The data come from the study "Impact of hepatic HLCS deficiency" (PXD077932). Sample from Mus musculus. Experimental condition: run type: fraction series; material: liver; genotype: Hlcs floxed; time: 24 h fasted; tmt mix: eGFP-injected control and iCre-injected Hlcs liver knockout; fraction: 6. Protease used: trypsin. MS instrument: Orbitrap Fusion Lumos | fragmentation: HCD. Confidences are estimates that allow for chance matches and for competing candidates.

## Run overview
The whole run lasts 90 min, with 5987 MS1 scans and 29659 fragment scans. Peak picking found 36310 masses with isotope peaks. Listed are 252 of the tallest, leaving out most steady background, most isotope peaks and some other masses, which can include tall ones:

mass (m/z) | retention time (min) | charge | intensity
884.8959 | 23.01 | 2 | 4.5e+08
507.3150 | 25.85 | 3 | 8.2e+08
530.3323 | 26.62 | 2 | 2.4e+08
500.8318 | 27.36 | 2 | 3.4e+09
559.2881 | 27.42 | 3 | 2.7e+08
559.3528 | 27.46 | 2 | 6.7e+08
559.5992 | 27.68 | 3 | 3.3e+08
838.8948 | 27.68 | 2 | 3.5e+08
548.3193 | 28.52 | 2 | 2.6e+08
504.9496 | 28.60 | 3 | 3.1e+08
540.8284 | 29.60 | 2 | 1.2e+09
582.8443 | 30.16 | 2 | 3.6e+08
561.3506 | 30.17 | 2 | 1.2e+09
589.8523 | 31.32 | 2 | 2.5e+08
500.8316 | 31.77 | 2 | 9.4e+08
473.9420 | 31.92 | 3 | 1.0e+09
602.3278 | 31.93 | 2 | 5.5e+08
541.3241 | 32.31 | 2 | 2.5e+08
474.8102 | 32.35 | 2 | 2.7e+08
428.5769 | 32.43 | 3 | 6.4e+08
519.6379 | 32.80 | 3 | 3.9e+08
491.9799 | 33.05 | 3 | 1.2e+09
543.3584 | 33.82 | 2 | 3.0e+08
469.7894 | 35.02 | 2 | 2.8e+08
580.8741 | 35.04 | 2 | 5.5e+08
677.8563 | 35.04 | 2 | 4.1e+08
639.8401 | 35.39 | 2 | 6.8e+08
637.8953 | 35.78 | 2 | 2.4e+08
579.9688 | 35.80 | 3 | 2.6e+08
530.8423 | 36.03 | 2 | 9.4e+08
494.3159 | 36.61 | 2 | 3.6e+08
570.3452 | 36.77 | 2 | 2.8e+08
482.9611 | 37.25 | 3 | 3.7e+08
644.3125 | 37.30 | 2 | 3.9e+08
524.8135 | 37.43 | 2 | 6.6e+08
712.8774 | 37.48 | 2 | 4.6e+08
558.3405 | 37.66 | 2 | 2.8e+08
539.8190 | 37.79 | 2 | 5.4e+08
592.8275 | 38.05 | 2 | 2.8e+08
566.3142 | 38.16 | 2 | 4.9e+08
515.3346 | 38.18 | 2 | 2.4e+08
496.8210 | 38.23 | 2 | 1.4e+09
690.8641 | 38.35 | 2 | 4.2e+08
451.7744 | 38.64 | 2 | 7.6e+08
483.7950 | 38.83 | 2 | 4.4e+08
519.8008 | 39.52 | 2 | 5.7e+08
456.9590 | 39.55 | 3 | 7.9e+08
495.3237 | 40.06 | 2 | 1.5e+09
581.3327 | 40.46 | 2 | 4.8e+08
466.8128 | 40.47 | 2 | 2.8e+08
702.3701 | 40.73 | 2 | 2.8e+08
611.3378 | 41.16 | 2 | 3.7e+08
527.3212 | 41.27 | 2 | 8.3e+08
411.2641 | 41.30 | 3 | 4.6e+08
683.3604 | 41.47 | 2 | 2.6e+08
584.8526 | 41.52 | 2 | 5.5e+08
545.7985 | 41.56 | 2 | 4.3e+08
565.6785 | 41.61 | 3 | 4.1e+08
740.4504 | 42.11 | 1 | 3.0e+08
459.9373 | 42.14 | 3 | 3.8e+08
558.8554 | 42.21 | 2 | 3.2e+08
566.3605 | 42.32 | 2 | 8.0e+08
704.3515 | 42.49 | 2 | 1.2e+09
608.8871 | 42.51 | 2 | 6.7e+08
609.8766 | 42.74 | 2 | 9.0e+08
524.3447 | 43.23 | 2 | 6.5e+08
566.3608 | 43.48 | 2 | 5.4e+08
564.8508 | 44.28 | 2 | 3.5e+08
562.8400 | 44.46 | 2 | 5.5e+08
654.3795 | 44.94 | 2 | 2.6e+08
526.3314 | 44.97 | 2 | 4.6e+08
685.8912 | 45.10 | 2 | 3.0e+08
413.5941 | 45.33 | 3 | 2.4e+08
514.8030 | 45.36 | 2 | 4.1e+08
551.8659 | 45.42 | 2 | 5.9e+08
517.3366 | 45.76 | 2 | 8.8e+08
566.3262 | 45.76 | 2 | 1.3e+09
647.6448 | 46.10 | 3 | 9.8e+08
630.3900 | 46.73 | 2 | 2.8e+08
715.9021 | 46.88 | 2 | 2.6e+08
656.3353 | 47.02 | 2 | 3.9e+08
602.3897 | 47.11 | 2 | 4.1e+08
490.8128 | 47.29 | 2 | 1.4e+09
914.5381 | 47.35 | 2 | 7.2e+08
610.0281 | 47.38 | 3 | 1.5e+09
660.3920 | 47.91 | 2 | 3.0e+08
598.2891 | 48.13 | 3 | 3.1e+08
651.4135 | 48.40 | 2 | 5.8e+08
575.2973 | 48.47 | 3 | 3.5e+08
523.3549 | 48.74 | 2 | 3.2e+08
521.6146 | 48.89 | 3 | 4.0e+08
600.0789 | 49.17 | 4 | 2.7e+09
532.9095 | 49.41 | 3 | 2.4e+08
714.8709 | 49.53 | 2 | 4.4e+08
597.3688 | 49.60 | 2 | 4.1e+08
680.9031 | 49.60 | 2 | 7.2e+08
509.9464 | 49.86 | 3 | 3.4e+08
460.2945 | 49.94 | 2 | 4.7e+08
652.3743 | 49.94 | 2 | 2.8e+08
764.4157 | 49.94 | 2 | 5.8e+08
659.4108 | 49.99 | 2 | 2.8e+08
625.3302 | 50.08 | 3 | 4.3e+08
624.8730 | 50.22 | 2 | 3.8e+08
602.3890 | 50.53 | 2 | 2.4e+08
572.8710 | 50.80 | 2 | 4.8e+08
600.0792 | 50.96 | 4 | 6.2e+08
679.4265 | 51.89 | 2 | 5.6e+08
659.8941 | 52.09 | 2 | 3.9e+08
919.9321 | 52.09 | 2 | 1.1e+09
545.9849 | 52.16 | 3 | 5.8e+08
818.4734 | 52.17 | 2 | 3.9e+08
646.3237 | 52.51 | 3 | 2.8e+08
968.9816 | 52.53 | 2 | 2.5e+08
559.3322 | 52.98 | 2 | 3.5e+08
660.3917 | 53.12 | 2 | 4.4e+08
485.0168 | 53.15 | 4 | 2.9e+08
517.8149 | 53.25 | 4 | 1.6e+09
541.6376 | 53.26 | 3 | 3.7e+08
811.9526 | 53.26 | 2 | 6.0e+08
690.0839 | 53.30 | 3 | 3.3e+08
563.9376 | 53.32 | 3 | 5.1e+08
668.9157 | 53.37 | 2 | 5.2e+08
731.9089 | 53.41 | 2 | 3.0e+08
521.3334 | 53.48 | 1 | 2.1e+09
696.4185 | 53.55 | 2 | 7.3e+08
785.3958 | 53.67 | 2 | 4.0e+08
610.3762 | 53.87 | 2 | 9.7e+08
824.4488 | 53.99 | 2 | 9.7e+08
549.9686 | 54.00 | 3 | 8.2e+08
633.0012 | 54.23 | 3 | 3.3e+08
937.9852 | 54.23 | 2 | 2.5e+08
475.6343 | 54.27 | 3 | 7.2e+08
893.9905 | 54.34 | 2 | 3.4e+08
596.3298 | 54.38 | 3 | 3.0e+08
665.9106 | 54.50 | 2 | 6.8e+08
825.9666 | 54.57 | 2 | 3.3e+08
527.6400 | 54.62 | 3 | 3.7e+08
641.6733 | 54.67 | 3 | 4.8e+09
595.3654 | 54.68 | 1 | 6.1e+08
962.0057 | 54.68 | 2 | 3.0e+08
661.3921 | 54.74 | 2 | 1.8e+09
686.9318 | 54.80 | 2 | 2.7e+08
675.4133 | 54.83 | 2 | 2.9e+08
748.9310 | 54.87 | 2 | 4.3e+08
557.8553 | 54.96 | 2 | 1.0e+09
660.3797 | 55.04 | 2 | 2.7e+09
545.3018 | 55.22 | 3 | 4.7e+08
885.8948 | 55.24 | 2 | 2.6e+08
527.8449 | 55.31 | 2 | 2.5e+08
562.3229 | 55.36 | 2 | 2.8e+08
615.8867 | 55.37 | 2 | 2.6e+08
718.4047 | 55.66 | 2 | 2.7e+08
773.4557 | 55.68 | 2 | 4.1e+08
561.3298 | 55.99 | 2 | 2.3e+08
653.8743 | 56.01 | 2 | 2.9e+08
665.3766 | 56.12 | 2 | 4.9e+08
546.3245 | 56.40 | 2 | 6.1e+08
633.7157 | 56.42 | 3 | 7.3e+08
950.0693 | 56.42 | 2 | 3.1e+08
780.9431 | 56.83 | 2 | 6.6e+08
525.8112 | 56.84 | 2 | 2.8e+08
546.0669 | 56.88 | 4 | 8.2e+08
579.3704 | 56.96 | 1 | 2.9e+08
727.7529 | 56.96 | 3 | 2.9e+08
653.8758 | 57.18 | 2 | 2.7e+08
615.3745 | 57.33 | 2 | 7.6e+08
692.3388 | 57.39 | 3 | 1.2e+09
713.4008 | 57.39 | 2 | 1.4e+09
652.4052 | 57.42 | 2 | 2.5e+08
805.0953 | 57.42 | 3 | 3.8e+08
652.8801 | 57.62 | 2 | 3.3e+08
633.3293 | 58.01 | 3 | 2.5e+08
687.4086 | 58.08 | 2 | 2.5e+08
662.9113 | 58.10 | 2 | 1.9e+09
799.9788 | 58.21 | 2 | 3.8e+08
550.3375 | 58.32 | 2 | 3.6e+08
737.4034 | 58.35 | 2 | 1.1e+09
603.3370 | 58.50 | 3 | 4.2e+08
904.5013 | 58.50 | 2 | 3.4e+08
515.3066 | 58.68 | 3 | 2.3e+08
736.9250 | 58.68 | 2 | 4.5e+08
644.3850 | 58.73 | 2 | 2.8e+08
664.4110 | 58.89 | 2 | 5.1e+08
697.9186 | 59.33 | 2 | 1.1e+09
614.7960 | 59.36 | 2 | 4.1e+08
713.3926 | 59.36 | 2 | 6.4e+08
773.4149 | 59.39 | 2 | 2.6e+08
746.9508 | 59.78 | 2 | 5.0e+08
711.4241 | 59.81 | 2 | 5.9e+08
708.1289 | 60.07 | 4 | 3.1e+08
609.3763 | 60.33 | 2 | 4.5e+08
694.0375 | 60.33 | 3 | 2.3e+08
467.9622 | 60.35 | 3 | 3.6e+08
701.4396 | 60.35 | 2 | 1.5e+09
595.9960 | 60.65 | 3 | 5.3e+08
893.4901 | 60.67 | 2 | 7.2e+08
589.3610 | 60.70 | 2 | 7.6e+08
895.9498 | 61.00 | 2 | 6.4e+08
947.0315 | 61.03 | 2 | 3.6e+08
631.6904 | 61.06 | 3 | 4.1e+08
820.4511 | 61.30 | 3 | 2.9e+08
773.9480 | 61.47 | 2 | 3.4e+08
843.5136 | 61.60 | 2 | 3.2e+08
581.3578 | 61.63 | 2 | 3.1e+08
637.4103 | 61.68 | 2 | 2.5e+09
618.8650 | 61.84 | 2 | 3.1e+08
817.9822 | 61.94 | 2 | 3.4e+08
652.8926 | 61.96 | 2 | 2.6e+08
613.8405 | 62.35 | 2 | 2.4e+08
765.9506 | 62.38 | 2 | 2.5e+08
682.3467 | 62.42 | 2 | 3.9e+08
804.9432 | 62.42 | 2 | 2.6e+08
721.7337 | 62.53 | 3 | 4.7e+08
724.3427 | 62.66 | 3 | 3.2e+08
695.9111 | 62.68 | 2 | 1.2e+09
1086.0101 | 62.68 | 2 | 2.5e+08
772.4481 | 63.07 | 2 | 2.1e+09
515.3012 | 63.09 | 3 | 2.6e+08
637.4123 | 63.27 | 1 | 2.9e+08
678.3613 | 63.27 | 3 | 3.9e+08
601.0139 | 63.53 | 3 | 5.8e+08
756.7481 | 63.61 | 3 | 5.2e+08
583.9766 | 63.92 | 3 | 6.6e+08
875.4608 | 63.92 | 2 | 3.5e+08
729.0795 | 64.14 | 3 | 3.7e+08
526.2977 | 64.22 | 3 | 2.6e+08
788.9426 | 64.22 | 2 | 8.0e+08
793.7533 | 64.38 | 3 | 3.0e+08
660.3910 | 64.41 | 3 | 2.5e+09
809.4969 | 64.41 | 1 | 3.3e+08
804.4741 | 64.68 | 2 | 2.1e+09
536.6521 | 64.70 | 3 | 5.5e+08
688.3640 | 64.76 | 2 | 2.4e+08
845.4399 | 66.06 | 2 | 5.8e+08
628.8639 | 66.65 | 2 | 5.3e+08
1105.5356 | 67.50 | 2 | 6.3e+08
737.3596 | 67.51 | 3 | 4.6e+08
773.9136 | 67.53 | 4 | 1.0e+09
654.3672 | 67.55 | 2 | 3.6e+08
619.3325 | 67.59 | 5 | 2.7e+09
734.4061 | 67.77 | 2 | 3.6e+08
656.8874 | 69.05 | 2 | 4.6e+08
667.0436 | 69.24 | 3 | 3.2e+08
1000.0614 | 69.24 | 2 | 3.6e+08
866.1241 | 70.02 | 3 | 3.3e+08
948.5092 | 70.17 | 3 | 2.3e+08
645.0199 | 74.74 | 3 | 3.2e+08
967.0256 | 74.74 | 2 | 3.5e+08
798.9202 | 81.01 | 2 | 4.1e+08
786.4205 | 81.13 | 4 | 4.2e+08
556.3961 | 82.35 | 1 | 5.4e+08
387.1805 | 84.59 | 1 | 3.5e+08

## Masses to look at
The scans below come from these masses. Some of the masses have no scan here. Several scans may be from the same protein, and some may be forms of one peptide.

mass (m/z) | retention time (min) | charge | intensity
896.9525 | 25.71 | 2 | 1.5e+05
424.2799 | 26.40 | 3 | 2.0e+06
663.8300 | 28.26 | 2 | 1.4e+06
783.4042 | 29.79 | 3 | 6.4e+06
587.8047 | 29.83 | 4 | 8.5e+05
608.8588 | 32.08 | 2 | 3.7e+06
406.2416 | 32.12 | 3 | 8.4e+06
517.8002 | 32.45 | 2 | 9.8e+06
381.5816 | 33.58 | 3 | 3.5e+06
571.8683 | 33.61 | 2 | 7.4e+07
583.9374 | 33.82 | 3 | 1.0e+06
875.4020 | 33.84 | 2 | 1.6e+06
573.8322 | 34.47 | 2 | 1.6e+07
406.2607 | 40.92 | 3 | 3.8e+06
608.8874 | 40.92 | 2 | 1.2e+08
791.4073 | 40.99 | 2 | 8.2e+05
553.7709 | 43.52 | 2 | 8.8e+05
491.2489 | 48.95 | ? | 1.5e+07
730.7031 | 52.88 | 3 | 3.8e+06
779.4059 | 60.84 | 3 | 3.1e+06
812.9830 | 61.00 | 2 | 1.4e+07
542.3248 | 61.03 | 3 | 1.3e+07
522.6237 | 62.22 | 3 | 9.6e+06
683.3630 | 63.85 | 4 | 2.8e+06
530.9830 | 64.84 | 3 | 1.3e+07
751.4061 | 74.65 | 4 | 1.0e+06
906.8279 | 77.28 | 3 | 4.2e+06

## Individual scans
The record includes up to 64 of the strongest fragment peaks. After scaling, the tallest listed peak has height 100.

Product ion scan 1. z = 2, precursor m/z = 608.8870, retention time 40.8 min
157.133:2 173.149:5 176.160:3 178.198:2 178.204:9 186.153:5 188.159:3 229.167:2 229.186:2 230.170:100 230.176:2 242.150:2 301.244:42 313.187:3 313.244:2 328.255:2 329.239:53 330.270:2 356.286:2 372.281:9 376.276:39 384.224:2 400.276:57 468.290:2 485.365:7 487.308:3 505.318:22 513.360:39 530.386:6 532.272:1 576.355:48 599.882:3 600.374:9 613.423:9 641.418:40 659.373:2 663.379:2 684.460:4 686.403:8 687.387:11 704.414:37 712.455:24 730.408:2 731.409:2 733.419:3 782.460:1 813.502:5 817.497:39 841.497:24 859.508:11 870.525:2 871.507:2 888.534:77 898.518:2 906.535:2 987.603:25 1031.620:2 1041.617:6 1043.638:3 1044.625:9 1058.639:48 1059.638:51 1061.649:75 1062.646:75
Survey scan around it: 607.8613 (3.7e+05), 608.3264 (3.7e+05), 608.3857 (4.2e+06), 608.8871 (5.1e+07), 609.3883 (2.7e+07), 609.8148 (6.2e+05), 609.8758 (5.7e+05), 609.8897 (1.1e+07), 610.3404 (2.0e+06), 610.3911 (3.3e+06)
Peaks accounted for:
376.276	y1
505.318	y2
576.355	y3
704.414	y4
817.497	y5
888.534	y6
329.239	b1
400.276	b2
513.360	b3
641.418	b4
712.455	b5
841.497	b6
487.308	y2-H2O
686.403	y4-H2O
687.387	y4-NH3
870.525	y6-H2O
871.507	y6-NH3
301.244	a1
372.281	a2
485.365	a3
613.423	a4
684.460	a5
813.502	a6
599.882	parent-H2O++
600.374	parent-NH3++
242.150	internal LQ
313.187	internal ALQ
384.224	internal ALQA
230.170	tag ion
Proposed peptide: [+229.1629]-VALQAEK[+229.1629]
Confidence in the match: 99%
Alternative assignments: none
Source protein: Pterin-4-alpha-carbinolamine dehydratase 2 (Pcbd2, Q9CZL5) (or a close relative)

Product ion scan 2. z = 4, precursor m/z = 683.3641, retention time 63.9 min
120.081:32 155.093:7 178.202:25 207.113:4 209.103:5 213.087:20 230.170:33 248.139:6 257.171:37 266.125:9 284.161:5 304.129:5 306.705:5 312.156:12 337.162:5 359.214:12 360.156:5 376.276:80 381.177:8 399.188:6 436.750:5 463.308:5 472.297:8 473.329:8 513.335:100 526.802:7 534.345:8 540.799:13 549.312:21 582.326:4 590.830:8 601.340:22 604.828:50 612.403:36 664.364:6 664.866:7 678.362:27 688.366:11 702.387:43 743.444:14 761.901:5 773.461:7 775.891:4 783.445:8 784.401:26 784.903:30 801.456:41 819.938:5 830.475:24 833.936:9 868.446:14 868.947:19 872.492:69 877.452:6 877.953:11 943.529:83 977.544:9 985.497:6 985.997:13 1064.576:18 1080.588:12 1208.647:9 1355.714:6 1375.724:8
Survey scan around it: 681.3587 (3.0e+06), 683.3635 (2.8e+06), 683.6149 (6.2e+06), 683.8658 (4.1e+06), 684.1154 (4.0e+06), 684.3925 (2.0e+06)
Peaks accounted for:
376.276	y1
513.335	y2
257.171	y2++
612.403	y3
306.705	y3++
743.444	y4
830.475	y5
977.544	y6
1064.576	y7
582.326	y8++
1375.724	y10
688.366	y10++
761.901	y11++
359.214	b1
472.297	b2
601.340	b3
702.387	b4
801.456	b5
872.492	b6
943.529	b7
1080.588	b8
540.799	b8++
1208.647	b9
604.828	b9++
1355.714	b10
678.362	b10++
784.401	b12++
833.936	b13++
877.452	b14++
783.445	b5-H2O
775.891	b12-NH3++
868.446	b14-H2O++
985.497	b16-H2O++
985.997	b16-NH3++
773.461	a5
209.103	internal AH
213.087	internal PD
266.125	internal HQ
312.156	internal PDV
337.162	internal AHQ
360.156	internal FPD
399.188	internal PDVS
120.081	imm F
230.170	tag ion
784.903	b12++ M+1
868.947	b14-H2O++ M+1
877.953	b14++ M+1
Proposed peptide: [+229.1629]-ELETVAAHQFPDVSFSMVHK[+229.1629]
Confidence in the match: 99%
Alternative assignments: none
Source protein: BOS complex subunit NCLN (Ncln, Q8VCM8)

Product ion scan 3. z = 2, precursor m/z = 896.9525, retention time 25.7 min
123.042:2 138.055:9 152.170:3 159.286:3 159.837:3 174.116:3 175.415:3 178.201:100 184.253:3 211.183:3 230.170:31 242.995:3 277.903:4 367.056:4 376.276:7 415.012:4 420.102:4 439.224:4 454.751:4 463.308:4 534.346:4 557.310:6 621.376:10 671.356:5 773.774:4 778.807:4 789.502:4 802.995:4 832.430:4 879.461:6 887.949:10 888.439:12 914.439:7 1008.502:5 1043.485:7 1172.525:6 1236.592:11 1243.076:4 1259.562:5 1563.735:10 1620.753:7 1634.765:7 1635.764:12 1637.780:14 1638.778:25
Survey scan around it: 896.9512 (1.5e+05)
Peaks accounted for:
376.276	y1
463.308	y2
534.346	y3
621.376	y4
879.461	y6
1008.502	y7
1236.592	y9
557.310	b3
671.356	b4
914.439	b6
1043.485	b7
1172.525	b8
1259.562	b9
887.949	parent-H2O++
888.439	parent-NH3++
230.170	tag ion
Proposed peptide: [+229.1629]-PTENNEEESASK[+229.1629]
Confidence in the match: 99%
Alternative assignments: none
Source protein: Eukaryotic translation initiation factor 5B (Eif5b, Q05D44)

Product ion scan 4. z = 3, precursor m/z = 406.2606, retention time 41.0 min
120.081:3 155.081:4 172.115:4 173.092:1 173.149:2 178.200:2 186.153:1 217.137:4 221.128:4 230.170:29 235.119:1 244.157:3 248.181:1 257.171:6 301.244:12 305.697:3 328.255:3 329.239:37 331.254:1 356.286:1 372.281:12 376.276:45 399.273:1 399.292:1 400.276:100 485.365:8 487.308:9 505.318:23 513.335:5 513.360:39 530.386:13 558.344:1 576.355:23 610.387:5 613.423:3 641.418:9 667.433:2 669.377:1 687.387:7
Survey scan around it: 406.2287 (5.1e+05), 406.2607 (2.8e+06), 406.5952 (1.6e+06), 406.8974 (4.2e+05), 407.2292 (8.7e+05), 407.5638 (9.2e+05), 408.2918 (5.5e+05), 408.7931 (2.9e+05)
The same neutral mass as scan 1, at another charge and at about the same time. The peaks in common include that scan's b1, b2, b3, b4, y1, y2 and y3.
Peaks accounted for:
376.276	y1
505.318	y2
576.355	y3
329.239	b1
400.276	b2
513.360	b3
641.418	b4
487.308	y2-H2O
244.157	y2-H2O++
558.344	y3-H2O
687.387	y4-NH3
301.244	a1
372.281	a2
485.365	a3
613.423	a4
230.170	tag ion
Proposed peptide: [+229.1629]-VALQAEK[+229.1629]
Confidence in the match: 99%
Alternative assignments: none
Source protein: Pterin-4-alpha-carbinolamine dehydratase 2 (Pcbd2, Q9CZL5) (or a close relative)

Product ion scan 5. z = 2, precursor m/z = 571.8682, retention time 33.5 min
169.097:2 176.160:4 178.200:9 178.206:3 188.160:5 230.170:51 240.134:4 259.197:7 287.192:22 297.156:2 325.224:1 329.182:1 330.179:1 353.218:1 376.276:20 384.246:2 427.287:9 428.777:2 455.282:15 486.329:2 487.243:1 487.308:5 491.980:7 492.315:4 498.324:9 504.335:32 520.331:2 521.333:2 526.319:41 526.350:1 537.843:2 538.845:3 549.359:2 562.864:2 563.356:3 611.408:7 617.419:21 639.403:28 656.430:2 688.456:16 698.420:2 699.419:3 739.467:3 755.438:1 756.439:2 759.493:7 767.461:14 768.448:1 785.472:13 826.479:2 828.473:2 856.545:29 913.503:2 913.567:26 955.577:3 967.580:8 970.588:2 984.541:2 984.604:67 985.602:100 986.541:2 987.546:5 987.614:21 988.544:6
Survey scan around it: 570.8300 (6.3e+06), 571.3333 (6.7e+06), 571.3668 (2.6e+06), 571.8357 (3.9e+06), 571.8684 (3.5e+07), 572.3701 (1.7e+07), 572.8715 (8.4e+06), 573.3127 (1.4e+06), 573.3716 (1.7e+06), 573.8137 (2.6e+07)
Peaks accounted for:
376.276	y1
504.335	y2
617.419	y3
688.456	y4
759.493	y5
856.545	y6
428.777	y6++
287.192	b1
384.246	b2
455.282	b3
526.319	b4
639.403	b5
767.461	b6
487.308	y2-NH3
259.197	a1
427.287	a3
498.324	a4
611.408	a5
739.467	a6
562.864	parent-H2O++
563.356	parent-NH3++
169.097	internal PA
240.134	internal PAA
353.218	internal PAAI
230.170	tag ion
Proposed peptide: [+229.1629]-GPAAIQK[+229.1629]
Confidence in the match: 99%
Alternative assignments: none
Source protein: Keratin, type I cytoskeletal 9 (KRT9, P35527, Homo sapiens) (or a close relative), a common contaminant

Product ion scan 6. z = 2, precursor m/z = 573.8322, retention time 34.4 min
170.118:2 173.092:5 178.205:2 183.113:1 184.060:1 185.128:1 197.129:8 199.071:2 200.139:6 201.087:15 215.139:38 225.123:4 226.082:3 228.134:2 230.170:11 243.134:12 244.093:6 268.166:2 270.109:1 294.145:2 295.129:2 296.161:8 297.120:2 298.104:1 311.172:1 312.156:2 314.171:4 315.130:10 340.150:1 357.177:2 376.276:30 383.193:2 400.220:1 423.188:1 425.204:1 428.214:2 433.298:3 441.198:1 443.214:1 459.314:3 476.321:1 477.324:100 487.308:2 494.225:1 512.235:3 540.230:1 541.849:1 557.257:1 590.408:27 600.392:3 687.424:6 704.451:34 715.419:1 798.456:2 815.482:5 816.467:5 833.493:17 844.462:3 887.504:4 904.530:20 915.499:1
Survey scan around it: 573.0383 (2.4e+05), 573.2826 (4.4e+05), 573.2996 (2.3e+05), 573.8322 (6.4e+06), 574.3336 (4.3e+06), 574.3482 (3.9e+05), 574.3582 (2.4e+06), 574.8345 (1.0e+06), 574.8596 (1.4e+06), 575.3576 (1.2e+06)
Peaks accounted for:
376.276	y1
477.324	y2
590.408	y3
704.451	y4
833.493	y5
904.530	y6
243.134	b2
314.171	b3
443.214	b4
557.257	b5
459.314	y2-H2O
687.424	y4-NH3
815.482	y5-H2O
816.467	y5-NH3
887.504	y6-NH3
225.123	b2-H2O
296.161	b3-H2O
425.204	b4-H2O
540.230	b5-NH3
215.139	a2
173.092	internal AE-CO
185.128	internal IA
200.139	internal NI-CO
201.087	internal AE
226.082	internal EN-H2O
228.134	internal NI
244.093	internal EN
297.120	internal AEN-H2O
315.130	internal AEN
357.177	internal ENI
428.214	internal IAEN
230.170	tag ion
Proposed peptide: EIAENITK[+229.1629]
Confidence in the match: 99%
Alternative assignments: none
Source protein: Arginine--tRNA ligase, cytoplasmic (Rars1, Q9D0I9)

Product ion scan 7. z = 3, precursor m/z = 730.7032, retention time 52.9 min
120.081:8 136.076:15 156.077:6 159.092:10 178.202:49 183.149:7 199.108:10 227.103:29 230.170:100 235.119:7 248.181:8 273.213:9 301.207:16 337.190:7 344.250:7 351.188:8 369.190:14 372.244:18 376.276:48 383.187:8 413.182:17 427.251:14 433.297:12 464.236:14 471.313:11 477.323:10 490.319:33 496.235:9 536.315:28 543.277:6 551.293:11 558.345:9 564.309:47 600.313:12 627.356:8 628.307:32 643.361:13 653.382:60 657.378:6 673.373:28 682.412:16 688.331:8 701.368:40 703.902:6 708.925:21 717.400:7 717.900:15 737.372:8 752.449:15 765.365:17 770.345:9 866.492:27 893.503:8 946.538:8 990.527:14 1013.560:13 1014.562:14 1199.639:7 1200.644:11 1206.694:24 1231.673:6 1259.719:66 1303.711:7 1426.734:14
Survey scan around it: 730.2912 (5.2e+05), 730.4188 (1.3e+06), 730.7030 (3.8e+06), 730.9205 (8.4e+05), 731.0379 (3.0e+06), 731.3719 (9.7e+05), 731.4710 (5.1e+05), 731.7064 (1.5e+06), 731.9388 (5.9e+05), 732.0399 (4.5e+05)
Peaks accounted for:
376.276	y1
490.319	y2
653.382	y3
752.449	y4
866.492	y5
1013.560	y6
1199.639	y7
628.307	b3
765.365	b4
383.187	b4++
496.235	b6++
427.251	b2-CH4SO
564.309	b3-CH4SO
701.368	b4-CH4SO
737.372	a4
413.182	internal PEW
120.081	imm F
136.076	imm Y
159.092	imm W
230.170	tag ion
1014.562	y6 M+1
Proposed peptide: [+229.1629]-M[+15.9949]NHHPEWFNVYNK[+229.1629]
Confidence in the match: 99%
Alternative assignments: none
Source protein: Pterin-4-alpha-carbinolamine dehydratase 2 (Pcbd2, Q9CZL5)

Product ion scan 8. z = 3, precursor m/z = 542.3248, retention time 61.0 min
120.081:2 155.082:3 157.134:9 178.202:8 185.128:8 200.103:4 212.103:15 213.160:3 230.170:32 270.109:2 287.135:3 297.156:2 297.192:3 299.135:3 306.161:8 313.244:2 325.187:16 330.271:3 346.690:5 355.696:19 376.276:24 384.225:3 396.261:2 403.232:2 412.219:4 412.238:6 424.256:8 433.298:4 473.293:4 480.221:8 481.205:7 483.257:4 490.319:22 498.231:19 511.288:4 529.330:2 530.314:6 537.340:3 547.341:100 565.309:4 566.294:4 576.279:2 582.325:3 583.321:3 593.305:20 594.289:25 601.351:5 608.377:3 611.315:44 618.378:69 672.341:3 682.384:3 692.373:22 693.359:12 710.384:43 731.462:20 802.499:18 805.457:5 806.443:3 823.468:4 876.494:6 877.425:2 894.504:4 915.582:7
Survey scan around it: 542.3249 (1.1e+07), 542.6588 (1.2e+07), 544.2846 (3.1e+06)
Peaks accounted for:
376.276	y1
490.319	y2
547.341	y3
618.378	y4
731.462	y5
802.499	y6
915.582	y7
200.103	b2
287.135	b3
498.231	b5
611.315	b6
710.384	b7
823.468	b8
894.504	b9
473.293	y2-NH3
529.330	y3-H2O
530.314	y3-NH3
601.351	y4-NH3
270.109	b3-NH3
480.221	b5-H2O
481.205	b5-NH3
593.305	b6-H2O
594.289	b6-NH3
692.373	b7-H2O
693.359	b7-NH3
805.457	b8-H2O
806.443	b8-NH3
876.494	b9-H2O
583.321	a6
682.384	a7
157.134	internal IA-CO
185.128	internal IA
212.103	internal PN
213.160	internal IV
299.135	internal SPN
325.187	internal PNI
412.219	internal SPNI
424.256	internal PNIV
537.340	internal PNIVI
608.377	internal PNIVIA
230.170	tag ion
Proposed peptide: QASPNIVIALAGNK[+229.1629]
Confidence in the match: 99%
Alternative assignments: none
Source protein: Ras-related protein Rab-5C (Rab5c, P35278)

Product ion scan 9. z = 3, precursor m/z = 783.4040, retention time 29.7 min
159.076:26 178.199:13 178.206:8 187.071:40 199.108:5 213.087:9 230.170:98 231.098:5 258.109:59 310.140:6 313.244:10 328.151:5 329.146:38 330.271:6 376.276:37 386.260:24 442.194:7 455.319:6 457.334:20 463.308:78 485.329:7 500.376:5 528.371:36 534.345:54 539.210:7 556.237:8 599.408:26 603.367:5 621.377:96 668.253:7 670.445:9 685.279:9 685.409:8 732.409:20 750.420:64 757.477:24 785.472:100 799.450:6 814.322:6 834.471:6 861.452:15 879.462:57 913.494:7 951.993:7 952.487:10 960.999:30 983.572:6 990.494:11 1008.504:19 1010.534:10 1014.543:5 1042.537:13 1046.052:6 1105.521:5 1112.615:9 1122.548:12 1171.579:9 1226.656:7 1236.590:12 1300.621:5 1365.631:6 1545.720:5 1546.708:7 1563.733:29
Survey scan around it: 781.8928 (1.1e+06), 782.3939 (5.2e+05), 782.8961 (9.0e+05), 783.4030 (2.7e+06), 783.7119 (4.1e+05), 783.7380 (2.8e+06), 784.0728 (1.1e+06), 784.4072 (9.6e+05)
Against scan 3, this peptide measures about 555.30 Da heavier. The peaks in common include that scan's y1, y2, y3, y4, y6, y7 and y9. Shifted by that mass: scan 3's b3 to 1112.615 (b9 here), b4 to 1226.656 (b10 here).
Peaks accounted for:
376.276	y1
463.308	y2
534.345	y3
621.377	y4
750.420	y5
879.462	y6
1008.504	y7
1122.548	y8
1236.590	y9
1365.631	y10
1563.733	y12
960.999	y13++
1010.534	y14++
1046.052	y15++
187.071	b2
258.109	b3
329.146	b4
785.472	b6
983.572	b8
1112.615	b9
1226.656	b10
603.367	y4-H2O
732.409	y5-H2O
861.452	y6-H2O
990.494	y7-H2O
1105.521	y8-NH3
1545.720	y12-H2O
1546.708	y12-NH3
951.993	y13-H2O++
952.487	y13-NH3++
159.076	a2
757.477	a6
199.108	internal PT
213.087	internal TE-H2O
231.098	internal TE
310.140	internal PTE-H2O
328.151	internal PTE
442.194	internal PTEN
455.319	internal K[+229.1629]P
457.334	internal VK[+229.1629]
528.371	internal AVK[+229.1629]
556.237	internal PTENN
599.408	internal AAVK[+229.1629]
685.279	internal PTENNE
685.409	internal K[+229.1629]PTE
230.170	tag ion
Proposed peptide: DAAAVK[+229.1629]PTENNEEESASK[+229.1629]
Confidence in the match: 99%
Alternative assignments: none
Source protein: Eukaryotic translation initiation factor 5B (Eif5b, Q05D44)

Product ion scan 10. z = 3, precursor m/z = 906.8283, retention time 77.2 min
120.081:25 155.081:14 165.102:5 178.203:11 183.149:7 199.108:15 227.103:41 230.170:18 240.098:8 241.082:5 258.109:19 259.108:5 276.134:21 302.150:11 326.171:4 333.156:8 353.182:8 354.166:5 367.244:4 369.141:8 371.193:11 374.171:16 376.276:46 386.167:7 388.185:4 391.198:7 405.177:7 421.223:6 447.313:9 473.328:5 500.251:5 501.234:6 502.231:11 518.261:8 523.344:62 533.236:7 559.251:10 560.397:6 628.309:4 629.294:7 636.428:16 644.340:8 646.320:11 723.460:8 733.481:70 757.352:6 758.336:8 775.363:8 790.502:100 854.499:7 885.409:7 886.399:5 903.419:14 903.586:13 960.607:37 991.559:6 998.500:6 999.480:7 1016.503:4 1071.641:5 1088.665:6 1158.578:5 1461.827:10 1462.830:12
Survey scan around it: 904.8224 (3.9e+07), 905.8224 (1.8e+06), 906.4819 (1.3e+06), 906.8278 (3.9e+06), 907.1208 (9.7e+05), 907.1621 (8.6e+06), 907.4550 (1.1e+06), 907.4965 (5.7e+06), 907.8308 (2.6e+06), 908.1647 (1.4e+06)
Peaks accounted for:
376.276	y1
523.344	y2
636.428	y3
733.481	y4
367.244	y4++
790.502	y5
903.586	y6
960.607	y7
1088.665	y8
1461.827	y11
258.109	b2
371.193	b3
518.261	b4
646.320	b5
775.363	b6
903.419	b7
1016.503	b8
1158.578	b10
1071.641	y8-NH3
240.098	b2-H2O
241.082	b2-NH3
353.182	b3-H2O
354.166	b3-NH3
500.251	b4-H2O
501.234	b4-NH3
628.309	b5-H2O
629.294	b5-NH3
757.352	b6-H2O
758.336	b6-NH3
885.409	b7-H2O
886.399	b7-NH3
998.500	b8-H2O
999.480	b8-NH3
155.081	internal GP
199.108	internal PE-CO
227.103	internal PE
276.134	internal FQ
326.171	internal VPE
333.156	internal FQG
374.171	internal PEF
386.167	internal QEQ
405.177	internal FQE
502.231	internal PEFQ
533.236	internal FQEQ
559.251	internal PEFQG
120.081	imm F
230.170	tag ion
1462.830	y11 M+1
Proposed peptide: QEIFQEQLAAVPEFQGLGPLFK[+229.1629]
Confidence in the match: 99%
Alternative assignments: none
Source protein: Coatomer subunit gamma-1 (Copg1, Q9QZE5)

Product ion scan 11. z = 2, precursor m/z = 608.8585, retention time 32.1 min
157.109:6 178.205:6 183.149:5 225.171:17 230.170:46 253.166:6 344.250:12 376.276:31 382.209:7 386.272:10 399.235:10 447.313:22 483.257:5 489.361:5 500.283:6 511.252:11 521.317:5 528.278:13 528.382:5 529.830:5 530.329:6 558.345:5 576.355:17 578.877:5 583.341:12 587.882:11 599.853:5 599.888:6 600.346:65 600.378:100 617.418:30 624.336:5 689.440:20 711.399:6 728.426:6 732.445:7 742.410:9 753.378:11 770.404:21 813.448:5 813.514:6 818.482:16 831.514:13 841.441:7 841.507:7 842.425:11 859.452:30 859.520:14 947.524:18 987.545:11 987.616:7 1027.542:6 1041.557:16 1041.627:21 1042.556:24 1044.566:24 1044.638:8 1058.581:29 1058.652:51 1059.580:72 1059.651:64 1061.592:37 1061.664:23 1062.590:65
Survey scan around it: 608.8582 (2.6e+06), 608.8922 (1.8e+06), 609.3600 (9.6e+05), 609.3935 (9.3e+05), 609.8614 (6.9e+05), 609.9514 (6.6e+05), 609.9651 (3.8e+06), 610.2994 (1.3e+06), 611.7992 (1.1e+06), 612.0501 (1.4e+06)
Peaks accounted for:
376.276	y1
447.313	y2
576.355	y3
689.440	y4
818.482	y5
947.524	y6
399.235	b3
528.278	b4
770.404	b6
841.441	b7
558.345	y3-H2O
253.166	b2-NH3
382.209	b3-NH3
511.252	b4-NH3
624.336	b5-NH3
753.378	b6-NH3
500.283	a4
742.410	a6
813.448	a7
599.853	parent-H2O++
600.346	parent-NH3++
230.170	tag ion
Proposed peptide: RLEELEAK[+229.1629]
Confidence in the match: 99%
Alternative assignments: none
Source protein: Eukaryotic translation initiation factor 5B (Eif5b, Q05D44)

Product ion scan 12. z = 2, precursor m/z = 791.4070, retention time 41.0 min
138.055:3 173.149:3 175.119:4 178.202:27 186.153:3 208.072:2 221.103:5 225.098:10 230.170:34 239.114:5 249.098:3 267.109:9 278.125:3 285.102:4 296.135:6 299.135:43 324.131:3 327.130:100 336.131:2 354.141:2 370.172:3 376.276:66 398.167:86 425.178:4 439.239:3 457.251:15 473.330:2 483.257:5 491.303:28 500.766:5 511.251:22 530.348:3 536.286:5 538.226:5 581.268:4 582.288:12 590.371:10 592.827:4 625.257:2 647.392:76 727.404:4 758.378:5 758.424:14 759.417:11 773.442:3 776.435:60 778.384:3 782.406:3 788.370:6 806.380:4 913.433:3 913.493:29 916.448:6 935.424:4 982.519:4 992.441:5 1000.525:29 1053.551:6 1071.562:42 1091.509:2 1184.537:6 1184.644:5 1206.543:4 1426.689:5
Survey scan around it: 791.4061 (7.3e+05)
Peaks accounted for: no assignments
Proposed peptide: none found

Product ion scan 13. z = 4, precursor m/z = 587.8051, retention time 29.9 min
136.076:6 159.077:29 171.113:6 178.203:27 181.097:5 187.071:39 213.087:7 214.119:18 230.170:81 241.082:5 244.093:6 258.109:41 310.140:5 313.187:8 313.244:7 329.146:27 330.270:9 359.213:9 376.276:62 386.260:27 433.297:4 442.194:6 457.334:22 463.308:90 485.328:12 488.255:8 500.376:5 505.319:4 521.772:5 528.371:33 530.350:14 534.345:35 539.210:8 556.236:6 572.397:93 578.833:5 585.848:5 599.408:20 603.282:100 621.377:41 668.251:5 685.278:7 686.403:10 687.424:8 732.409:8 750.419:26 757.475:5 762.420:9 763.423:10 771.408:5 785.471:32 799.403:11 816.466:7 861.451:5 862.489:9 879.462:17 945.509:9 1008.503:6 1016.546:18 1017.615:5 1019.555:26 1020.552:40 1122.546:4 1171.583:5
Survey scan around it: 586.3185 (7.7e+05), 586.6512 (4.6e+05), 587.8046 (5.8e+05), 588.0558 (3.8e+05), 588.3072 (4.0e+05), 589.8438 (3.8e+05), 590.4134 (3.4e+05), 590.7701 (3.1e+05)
Same neutral mass as scan 9, in a different charge state and at about the same time. Recurring here: that scan's y1, y2, y3, y4, y5, y6, y7 and y8.
Peaks accounted for:
376.276	y1
463.308	y2
534.345	y3
621.377	y4
750.419	y5
879.462	y6
1008.503	y7
1122.546	y8
187.071	b2
258.109	b3
329.146	b4
785.471	b6
732.409	y5-H2O
861.451	y6-H2O
159.077	a2
757.475	a6
214.119	internal AAA
313.187	internal AAAV
442.194	internal PTEN
528.371	internal AVK[+229.1629]
556.236	internal PTENN
599.408	internal AAVK[+229.1629]
685.278	internal PTENNE
230.170	tag ion
Proposed peptide: DAAAVK[+229.1629]PTENNEEESASK[+229.1629]
Confidence in the match: 99%
Alternative assignments: none
Source protein: Eukaryotic translation initiation factor 5B (Eif5b, Q05D44)

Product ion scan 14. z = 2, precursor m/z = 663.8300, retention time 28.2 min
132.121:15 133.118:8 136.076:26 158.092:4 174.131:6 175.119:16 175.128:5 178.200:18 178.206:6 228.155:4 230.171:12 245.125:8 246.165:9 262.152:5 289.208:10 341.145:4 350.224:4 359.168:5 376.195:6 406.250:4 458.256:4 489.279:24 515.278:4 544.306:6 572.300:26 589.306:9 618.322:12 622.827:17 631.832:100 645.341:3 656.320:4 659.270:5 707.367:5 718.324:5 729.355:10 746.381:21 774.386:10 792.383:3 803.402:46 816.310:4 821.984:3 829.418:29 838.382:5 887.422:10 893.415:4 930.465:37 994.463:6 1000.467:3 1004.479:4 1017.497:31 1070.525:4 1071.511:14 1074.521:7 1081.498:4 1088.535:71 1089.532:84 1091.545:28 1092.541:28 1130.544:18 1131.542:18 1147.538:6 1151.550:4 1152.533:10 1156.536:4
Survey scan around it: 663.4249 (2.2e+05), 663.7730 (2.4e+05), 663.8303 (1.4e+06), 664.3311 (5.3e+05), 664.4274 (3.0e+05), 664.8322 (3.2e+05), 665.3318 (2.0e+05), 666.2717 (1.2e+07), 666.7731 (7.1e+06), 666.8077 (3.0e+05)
Peaks accounted for:
175.119	y1
262.152	y2
376.195	y3
489.279	y4
618.322	y5
746.381	y6
838.382	b5
1152.533	b8
158.092	y1-NH3
245.125	y2-NH3
359.168	y3-NH3
729.355	y6-NH3
289.208	a1
230.171	tag ion
Proposed peptide: [+229.1629]-STM[+31.9898]QELNSR
Confidence in the match: 40%
Alternative assignments: none
Source protein: Keratin, type I cytoskeletal 9 (KRT9, P35527, Homo sapiens) (or a close relative), a common contaminant, if the peptide is right

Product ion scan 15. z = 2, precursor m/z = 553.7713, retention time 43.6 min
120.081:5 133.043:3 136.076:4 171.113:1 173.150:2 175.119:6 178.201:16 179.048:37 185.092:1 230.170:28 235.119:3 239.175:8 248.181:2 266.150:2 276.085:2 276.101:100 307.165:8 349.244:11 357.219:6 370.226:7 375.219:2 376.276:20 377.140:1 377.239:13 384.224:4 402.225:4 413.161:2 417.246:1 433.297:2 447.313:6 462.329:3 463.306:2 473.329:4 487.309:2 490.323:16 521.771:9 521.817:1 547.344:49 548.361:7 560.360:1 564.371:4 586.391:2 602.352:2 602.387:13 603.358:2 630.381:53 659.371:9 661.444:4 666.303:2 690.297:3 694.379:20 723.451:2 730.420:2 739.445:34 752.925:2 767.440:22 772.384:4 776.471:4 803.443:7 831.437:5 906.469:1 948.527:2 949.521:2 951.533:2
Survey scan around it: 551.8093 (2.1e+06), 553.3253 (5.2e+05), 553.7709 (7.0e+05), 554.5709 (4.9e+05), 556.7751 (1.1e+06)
Peaks accounted for:
179.048	y1
276.101	y2
413.161	y3
377.239	b1
490.323	b2
547.344	b3
694.379	b4
831.437	b5
666.303	y6-CH4SO
630.381	b4-CH4SO
767.440	b5-CH4SO
349.244	a1
462.329	a2
803.443	a5
521.771	parent-CH4SO++
171.113	internal LG
235.119	internal HP
120.081	imm F
133.043	imm C(cam)
230.170	tag ion
Proposed peptide: [+229.1629]-FLGM[+15.9949]HPC[+57.0215]
Confidence in the match: 99%
Alternative assignments: none
Source protein: Coatomer subunit gamma-1 (Copg1, Q9QZE5)

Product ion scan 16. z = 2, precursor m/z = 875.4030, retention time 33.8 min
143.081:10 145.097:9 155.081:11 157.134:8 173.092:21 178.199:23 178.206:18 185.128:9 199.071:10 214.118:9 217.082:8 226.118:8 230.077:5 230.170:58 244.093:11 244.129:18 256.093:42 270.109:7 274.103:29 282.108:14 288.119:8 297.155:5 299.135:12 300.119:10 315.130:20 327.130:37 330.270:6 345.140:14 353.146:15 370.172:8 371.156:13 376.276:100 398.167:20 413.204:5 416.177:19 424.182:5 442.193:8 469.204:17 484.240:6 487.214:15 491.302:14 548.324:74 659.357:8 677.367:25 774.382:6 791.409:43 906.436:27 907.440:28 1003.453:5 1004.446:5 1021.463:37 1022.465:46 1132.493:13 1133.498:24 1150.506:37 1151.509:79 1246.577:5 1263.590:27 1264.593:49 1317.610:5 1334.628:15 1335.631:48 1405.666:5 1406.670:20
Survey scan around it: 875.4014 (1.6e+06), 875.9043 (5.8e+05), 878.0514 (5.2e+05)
Peaks accounted for:
376.276	y1
491.302	y2
548.324	y3
677.367	y4
791.409	y5
906.436	y6
1021.463	y7
1150.506	y8
1263.590	y9
1334.628	y10
1405.666	y11
274.103	b3
345.140	b4
416.177	b5
487.214	b6
659.357	y4-H2O
774.382	y5-NH3
1003.453	y7-H2O
1004.446	y7-NH3
1132.493	y8-H2O
1317.610	y10-NH3
256.093	b3-H2O
327.130	b4-H2O
398.167	b5-H2O
469.204	b6-H2O
143.081	internal AA
145.097	internal TA-CO
155.081	internal TA-H2O
157.134	internal AL-CO
173.092	internal TA
185.128	internal AL
199.071	internal DT-H2O
214.118	internal AAA
217.082	internal DT
226.118	internal TAA-H2O
230.077	internal DN
244.093	internal NE
244.129	internal TAA
270.109	internal DTA-H2O
288.119	internal DTA
230.170	tag ion
907.440	y6 M+1
1022.465	y7 M+1
Proposed peptide: GDTAAALEDDNEGDK[+229.1629]
Confidence in the match: 99%
Alternative assignments: none
Source protein: Eukaryotic translation initiation factor 5B (Eif5b, Q05D44)

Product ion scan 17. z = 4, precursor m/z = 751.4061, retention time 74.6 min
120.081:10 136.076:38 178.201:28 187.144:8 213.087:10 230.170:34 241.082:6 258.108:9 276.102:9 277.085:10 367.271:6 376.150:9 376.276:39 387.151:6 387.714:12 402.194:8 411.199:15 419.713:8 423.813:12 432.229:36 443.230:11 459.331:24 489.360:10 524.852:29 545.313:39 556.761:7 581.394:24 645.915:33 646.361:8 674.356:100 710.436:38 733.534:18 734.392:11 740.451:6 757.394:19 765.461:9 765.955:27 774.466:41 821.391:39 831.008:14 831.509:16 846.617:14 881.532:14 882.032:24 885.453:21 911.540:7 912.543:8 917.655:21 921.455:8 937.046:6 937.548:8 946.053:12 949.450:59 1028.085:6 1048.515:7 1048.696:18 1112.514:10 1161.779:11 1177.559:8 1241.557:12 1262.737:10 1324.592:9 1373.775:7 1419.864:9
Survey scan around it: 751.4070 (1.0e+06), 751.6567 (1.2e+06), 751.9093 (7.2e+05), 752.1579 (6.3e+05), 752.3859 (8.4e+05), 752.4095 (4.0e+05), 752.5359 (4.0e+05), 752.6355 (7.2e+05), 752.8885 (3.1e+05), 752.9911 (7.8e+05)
Peaks accounted for:
376.276	y1
733.534	y2
367.271	y2++
846.617	y3
423.813	y3++
917.655	y4
459.331	y4++
1048.696	y5
524.852	y5++
1161.779	y6
581.394	y6++
645.915	y7++
1419.864	y8
710.436	y8++
774.466	y9++
831.008	y10++
881.532	y11++
946.053	y12++
432.229	b2
545.313	b3
674.356	b4
821.391	b5
949.450	b6
1112.514	b7
1241.557	b8
765.461	y9-H2O++
765.955	y9-NH3++
937.046	y12-H2O++
937.548	y12-NH3++
757.394	b5-CH4SO
885.453	b6-CH4SO
1048.515	b7-CH4SO
1177.559	b8-CH4SO
1324.592	b9-H2O
646.361	a4
921.455	a6
258.108	internal QE
276.102	internal M[+15.9949]Q
277.085	internal EM[+15.9949]
387.151	internal QEE
136.076	imm Y
230.170	tag ion
831.509	y10++ M+1
882.032	y11++ M+1
Proposed peptide: [+229.1629]-SDLEM[+15.9949]QYETLQEELMALK[+229.1629]K[+229.1629]
Confidence in the match: 99%
Alternative assignments: none
Source protein: Keratin, type I cytoskeletal 9 (KRT9, P35527, Homo sapiens) (or a close relative), a common contaminant

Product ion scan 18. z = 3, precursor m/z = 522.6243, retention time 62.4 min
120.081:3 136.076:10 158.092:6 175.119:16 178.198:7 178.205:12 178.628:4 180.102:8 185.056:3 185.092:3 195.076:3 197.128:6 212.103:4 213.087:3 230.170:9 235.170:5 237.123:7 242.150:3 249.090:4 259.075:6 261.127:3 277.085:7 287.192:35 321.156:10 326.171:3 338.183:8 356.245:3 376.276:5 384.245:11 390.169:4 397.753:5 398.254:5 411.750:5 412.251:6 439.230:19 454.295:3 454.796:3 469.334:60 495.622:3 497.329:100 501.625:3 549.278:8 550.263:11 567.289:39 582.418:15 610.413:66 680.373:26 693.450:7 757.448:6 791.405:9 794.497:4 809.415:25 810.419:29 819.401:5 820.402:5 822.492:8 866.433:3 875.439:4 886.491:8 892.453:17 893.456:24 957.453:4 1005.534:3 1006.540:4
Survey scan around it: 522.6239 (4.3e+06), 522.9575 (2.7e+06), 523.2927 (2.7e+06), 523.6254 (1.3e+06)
Peaks accounted for:
175.119	y1
338.183	y2
439.230	y3
567.289	y4
680.373	y5
809.415	y6
287.192	b1
384.245	b2
497.329	b3
610.413	b4
757.448	b5
886.491	b6
158.092	y1-NH3
321.156	y2-NH3
549.278	y4-H2O
550.263	y4-NH3
791.405	y6-H2O
892.453	y7-CH4SO
1005.534	y8-CH4SO
693.450	b5-CH4SO
822.492	b6-CH4SO
469.334	a3
582.418	a4
242.150	internal LQ
249.090	internal M[+15.9949]E-CO
259.075	internal M[+15.9949]E-H2O
261.127	internal LM[+15.9949]
277.085	internal M[+15.9949]E
390.169	internal LM[+15.9949]E
136.076	imm Y
230.170	tag ion
Proposed peptide: [+229.1629]-GPILM[+15.9949]ELQTYR
Confidence in the match: 99%
Alternative assignments: none
Source protein: Pyruvate dehydrogenase E1 component subunit alpha, somatic form, mitochondrial (Pdha1, P35486)

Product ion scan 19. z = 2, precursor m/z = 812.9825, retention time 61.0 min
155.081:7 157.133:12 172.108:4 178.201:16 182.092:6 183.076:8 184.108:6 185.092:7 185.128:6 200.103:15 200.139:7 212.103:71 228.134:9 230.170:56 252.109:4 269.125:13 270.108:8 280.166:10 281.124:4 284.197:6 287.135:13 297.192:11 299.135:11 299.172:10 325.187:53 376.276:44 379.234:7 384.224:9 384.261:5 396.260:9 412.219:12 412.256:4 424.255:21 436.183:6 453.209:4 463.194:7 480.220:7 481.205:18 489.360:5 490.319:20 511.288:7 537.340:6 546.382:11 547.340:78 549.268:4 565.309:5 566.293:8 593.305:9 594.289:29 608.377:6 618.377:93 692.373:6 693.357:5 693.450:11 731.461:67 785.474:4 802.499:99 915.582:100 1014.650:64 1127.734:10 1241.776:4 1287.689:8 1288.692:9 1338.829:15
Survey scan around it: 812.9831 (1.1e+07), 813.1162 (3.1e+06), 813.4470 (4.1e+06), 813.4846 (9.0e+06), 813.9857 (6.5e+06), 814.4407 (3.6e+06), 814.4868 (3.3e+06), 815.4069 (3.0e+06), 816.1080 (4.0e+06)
The same neutral mass as scan 8, at another charge and at about the same time. The peaks in common include that scan's b3, y1, y2, y3, y4, y5, y6 and y7.
Peaks accounted for:
376.276	y1
490.319	y2
547.340	y3
618.377	y4
731.461	y5
802.499	y6
915.582	y7
1014.650	y8
1127.734	y9
1241.776	y10
1338.829	y11
200.103	b2
287.135	b3
785.474	y6-NH3
182.092	b2-H2O
183.076	b2-NH3
269.125	b3-H2O
270.108	b3-NH3
480.220	b5-H2O
481.205	b5-NH3
593.305	b6-H2O
594.289	b6-NH3
692.373	b7-H2O
693.357	b7-NH3
172.108	a2
157.133	internal IA-CO
184.108	internal PN-CO
185.092	internal SP
185.128	internal IA
200.139	internal NI-CO
212.103	internal PN
228.134	internal NI
281.124	internal SPN-H2O
284.197	internal VIA
299.135	internal SPN
325.187	internal PNI
412.219	internal SPNI
424.255	internal PNIV
537.340	internal PNIVI
608.377	internal PNIVIA
230.170	tag ion
Proposed peptide: QASPNIVIALAGNK[+229.1629]
Confidence in the match: 99%
Alternative assignments: none
Source protein: Ras-related protein Rab-5C (Rab5c, P35278)

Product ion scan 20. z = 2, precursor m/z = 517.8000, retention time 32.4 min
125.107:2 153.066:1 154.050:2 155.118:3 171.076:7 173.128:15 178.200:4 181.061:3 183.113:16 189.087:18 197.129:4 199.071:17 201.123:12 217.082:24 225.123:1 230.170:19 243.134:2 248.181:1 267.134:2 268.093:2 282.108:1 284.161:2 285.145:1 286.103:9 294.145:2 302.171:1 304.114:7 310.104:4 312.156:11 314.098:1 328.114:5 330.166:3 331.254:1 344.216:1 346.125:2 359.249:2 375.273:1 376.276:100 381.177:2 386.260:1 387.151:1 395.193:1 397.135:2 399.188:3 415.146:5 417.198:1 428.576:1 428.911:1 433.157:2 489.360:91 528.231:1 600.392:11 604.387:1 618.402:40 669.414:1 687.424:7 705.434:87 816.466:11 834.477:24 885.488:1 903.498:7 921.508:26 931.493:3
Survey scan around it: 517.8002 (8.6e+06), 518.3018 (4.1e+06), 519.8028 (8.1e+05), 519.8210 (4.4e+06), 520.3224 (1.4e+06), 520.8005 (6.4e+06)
Peaks accounted for:
376.276	y1
489.360	y2
618.402	y3
705.434	y4
834.477	y5
921.508	y6
201.123	b2
330.166	b3
417.198	b4
359.249	y1-NH3
600.392	y3-H2O
687.424	y4-H2O
344.216	y4-H2O++
816.466	y5-H2O
903.498	y6-H2O
183.113	b2-H2O
312.156	b3-H2O
399.188	b4-H2O
528.231	b5-H2O
173.128	a2
302.171	a3
189.087	internal SE-CO
199.071	internal SE-H2O
217.082	internal SE
225.123	internal EL-H2O
243.134	internal EL
286.103	internal SES-H2O
304.114	internal SES
328.114	internal ESE-H2O
346.125	internal ESE
433.157	internal SESE
230.170	tag ion
Proposed peptide: LSESELK[+229.1629]
Confidence in the match: 99%
Alternative assignments: none
Source protein: Tropomodulin-3 (Tmod3, Q9JHJ0)

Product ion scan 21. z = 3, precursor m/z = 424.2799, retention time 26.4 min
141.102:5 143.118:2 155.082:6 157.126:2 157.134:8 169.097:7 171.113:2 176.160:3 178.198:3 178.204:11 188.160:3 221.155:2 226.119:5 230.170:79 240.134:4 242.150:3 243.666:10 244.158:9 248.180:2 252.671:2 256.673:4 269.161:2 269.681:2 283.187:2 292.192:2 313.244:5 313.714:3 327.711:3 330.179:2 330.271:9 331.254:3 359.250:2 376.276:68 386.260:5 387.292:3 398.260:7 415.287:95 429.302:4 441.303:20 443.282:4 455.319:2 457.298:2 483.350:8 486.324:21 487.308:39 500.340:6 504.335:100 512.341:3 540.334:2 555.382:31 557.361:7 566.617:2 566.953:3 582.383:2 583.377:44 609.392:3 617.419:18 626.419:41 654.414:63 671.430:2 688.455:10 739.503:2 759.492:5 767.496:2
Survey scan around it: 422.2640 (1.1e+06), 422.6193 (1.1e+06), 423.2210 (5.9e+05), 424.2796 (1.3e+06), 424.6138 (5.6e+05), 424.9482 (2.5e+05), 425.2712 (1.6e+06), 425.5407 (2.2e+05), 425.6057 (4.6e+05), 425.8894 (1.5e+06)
Against scan 5, this peptide measures about 128.10 Da heavier. Shared peaks include scan 5's y1, y2, y3, y4 and y5. Shifted by that mass: that scan's b1 to 415.287 (b2 here), b2 to 512.341 (b3 here), b3 to 583.377 (b4 here), b4 to 654.414 (b5 here), b5 to 767.496 (b6 here).
Peaks accounted for:
376.276	y1
504.335	y2
252.671	y2++
617.419	y3
688.455	y4
759.492	y5
415.287	b2
512.341	b3
256.673	b3++
583.377	b4
292.192	b4++
654.414	b5
327.711	b5++
767.496	b6
359.250	y1-NH3
486.324	y2-H2O
487.308	y2-NH3
244.158	y2-NH3++
671.430	y4-NH3
398.260	b2-NH3
283.187	b4-H2O++
330.271	a1
387.292	a2
555.382	a4
626.419	a5
739.503	a6
141.102	internal PA-CO
155.082	internal GP
169.097	internal PA
226.119	internal GPA
240.134	internal PAA
242.150	internal IQ
230.170	tag ion
Proposed peptide: K[+229.1629]GPAAIQK[+229.1629]
Confidence in the match: 85%
Alternative assignments: none
Source protein: Keratin, type I cytoskeletal 9 (KRT9, P35527, Homo sapiens) (or a close relative), a common contaminant

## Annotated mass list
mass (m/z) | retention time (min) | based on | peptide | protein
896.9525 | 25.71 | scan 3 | [+229.1629]-PTENNEEESASK[+229.1629] | Eif5b
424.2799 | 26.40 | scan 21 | K[+229.1629]GPAAIQK[+229.1629] | KRT9 of Homo sapiens (or a close relative), a contaminant
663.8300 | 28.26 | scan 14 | [+229.1629]-STM[+31.9898]QELNSR (only a guess) | KRT9 of Homo sapiens (or a close relative), a contaminant, if the peptide is right
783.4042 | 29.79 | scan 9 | DAAAVK[+229.1629]PTENNEEESASK[+229.1629] | Eif5b
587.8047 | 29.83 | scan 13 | DAAAVK[+229.1629]PTENNEEESASK[+229.1629] | Eif5b
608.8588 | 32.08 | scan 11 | RLEELEAK[+229.1629] | Eif5b
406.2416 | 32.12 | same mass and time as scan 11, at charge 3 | RLEELEAK[+229.1629] | Eif5b
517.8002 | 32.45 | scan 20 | LSESELK[+229.1629] | Tmod3
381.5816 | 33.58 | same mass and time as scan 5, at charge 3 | [+229.1629]-GPAAIQK[+229.1629] | KRT9 of Homo sapiens (or a close relative), a contaminant
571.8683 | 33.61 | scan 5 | [+229.1629]-GPAAIQK[+229.1629] | KRT9 of Homo sapiens (or a close relative), a contaminant
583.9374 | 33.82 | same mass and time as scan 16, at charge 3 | GDTAAALEDDNEGDK[+229.1629] | Eif5b
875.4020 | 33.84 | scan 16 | GDTAAALEDDNEGDK[+229.1629] | Eif5b
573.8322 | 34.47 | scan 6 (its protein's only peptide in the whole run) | EIAENITK[+229.1629] | Rars1 (rests on one peptide)
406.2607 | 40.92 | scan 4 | [+229.1629]-VALQAEK[+229.1629] | Pcbd2 (or a close relative)
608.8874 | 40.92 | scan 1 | [+229.1629]-VALQAEK[+229.1629] | Pcbd2 (or a close relative)
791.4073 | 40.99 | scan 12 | not assigned | -
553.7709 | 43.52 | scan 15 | [+229.1629]-FLGM[+15.9949]HPC[+57.0215] | Copg1
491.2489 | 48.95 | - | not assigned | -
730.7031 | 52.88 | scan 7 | [+229.1629]-M[+15.9949]NHHPEWFNVYNK[+229.1629] | Pcbd2
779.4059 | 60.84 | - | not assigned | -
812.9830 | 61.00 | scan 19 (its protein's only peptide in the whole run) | QASPNIVIALAGNK[+229.1629] | Rab5c (rests on one peptide)
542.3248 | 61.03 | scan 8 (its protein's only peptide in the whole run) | QASPNIVIALAGNK[+229.1629] | Rab5c (rests on one peptide)
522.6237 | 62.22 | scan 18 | [+229.1629]-GPILM[+15.9949]ELQTYR | Pdha1
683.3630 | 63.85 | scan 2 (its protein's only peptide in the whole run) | [+229.1629]-ELETVAAHQFPDVSFSMVHK[+229.1629] | Ncln (rests on one peptide)
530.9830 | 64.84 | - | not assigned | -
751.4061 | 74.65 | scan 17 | [+229.1629]-SDLEM[+15.9949]QYETLQEELMALK[+229.1629]K[+229.1629] | KRT9 of Homo sapiens (or a close relative), a contaminant
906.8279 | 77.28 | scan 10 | QEIFQEQLAAVPEFQGLGPLFK[+229.1629] | Copg1

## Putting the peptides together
- Scans 1, 4 and 7: 2 peptides of Pterin-4-alpha-carbinolamine dehydratase 2 (Pcbd2, Q9CZL5). These scans cover residues 86-105 of its 136 residues. 1 of the peptides could also come from a close relative.
- Scans 3, 9, 11, 13 and 16: 4 peptides of Eukaryotic translation initiation factor 5B (Eif5b, Q05D44). These scans cover residues 77-94, 298-312 and 367-374 of its 1216 residues.
- Scans 5, 17 and 21: 3 peptides of Keratin, type I cytoskeletal 9 (KRT9, P35527, Homo sapiens), a common contaminant. These scans cover residues 192-199 and 272-290 of its 623 residues. Scan 14 may belong here too.
- Scans 10 and 15: 2 peptides of Coatomer subunit gamma-1 (Copg1, Q9QZE5). These scans cover residues 610-631 and 807-813 of its 874 residues.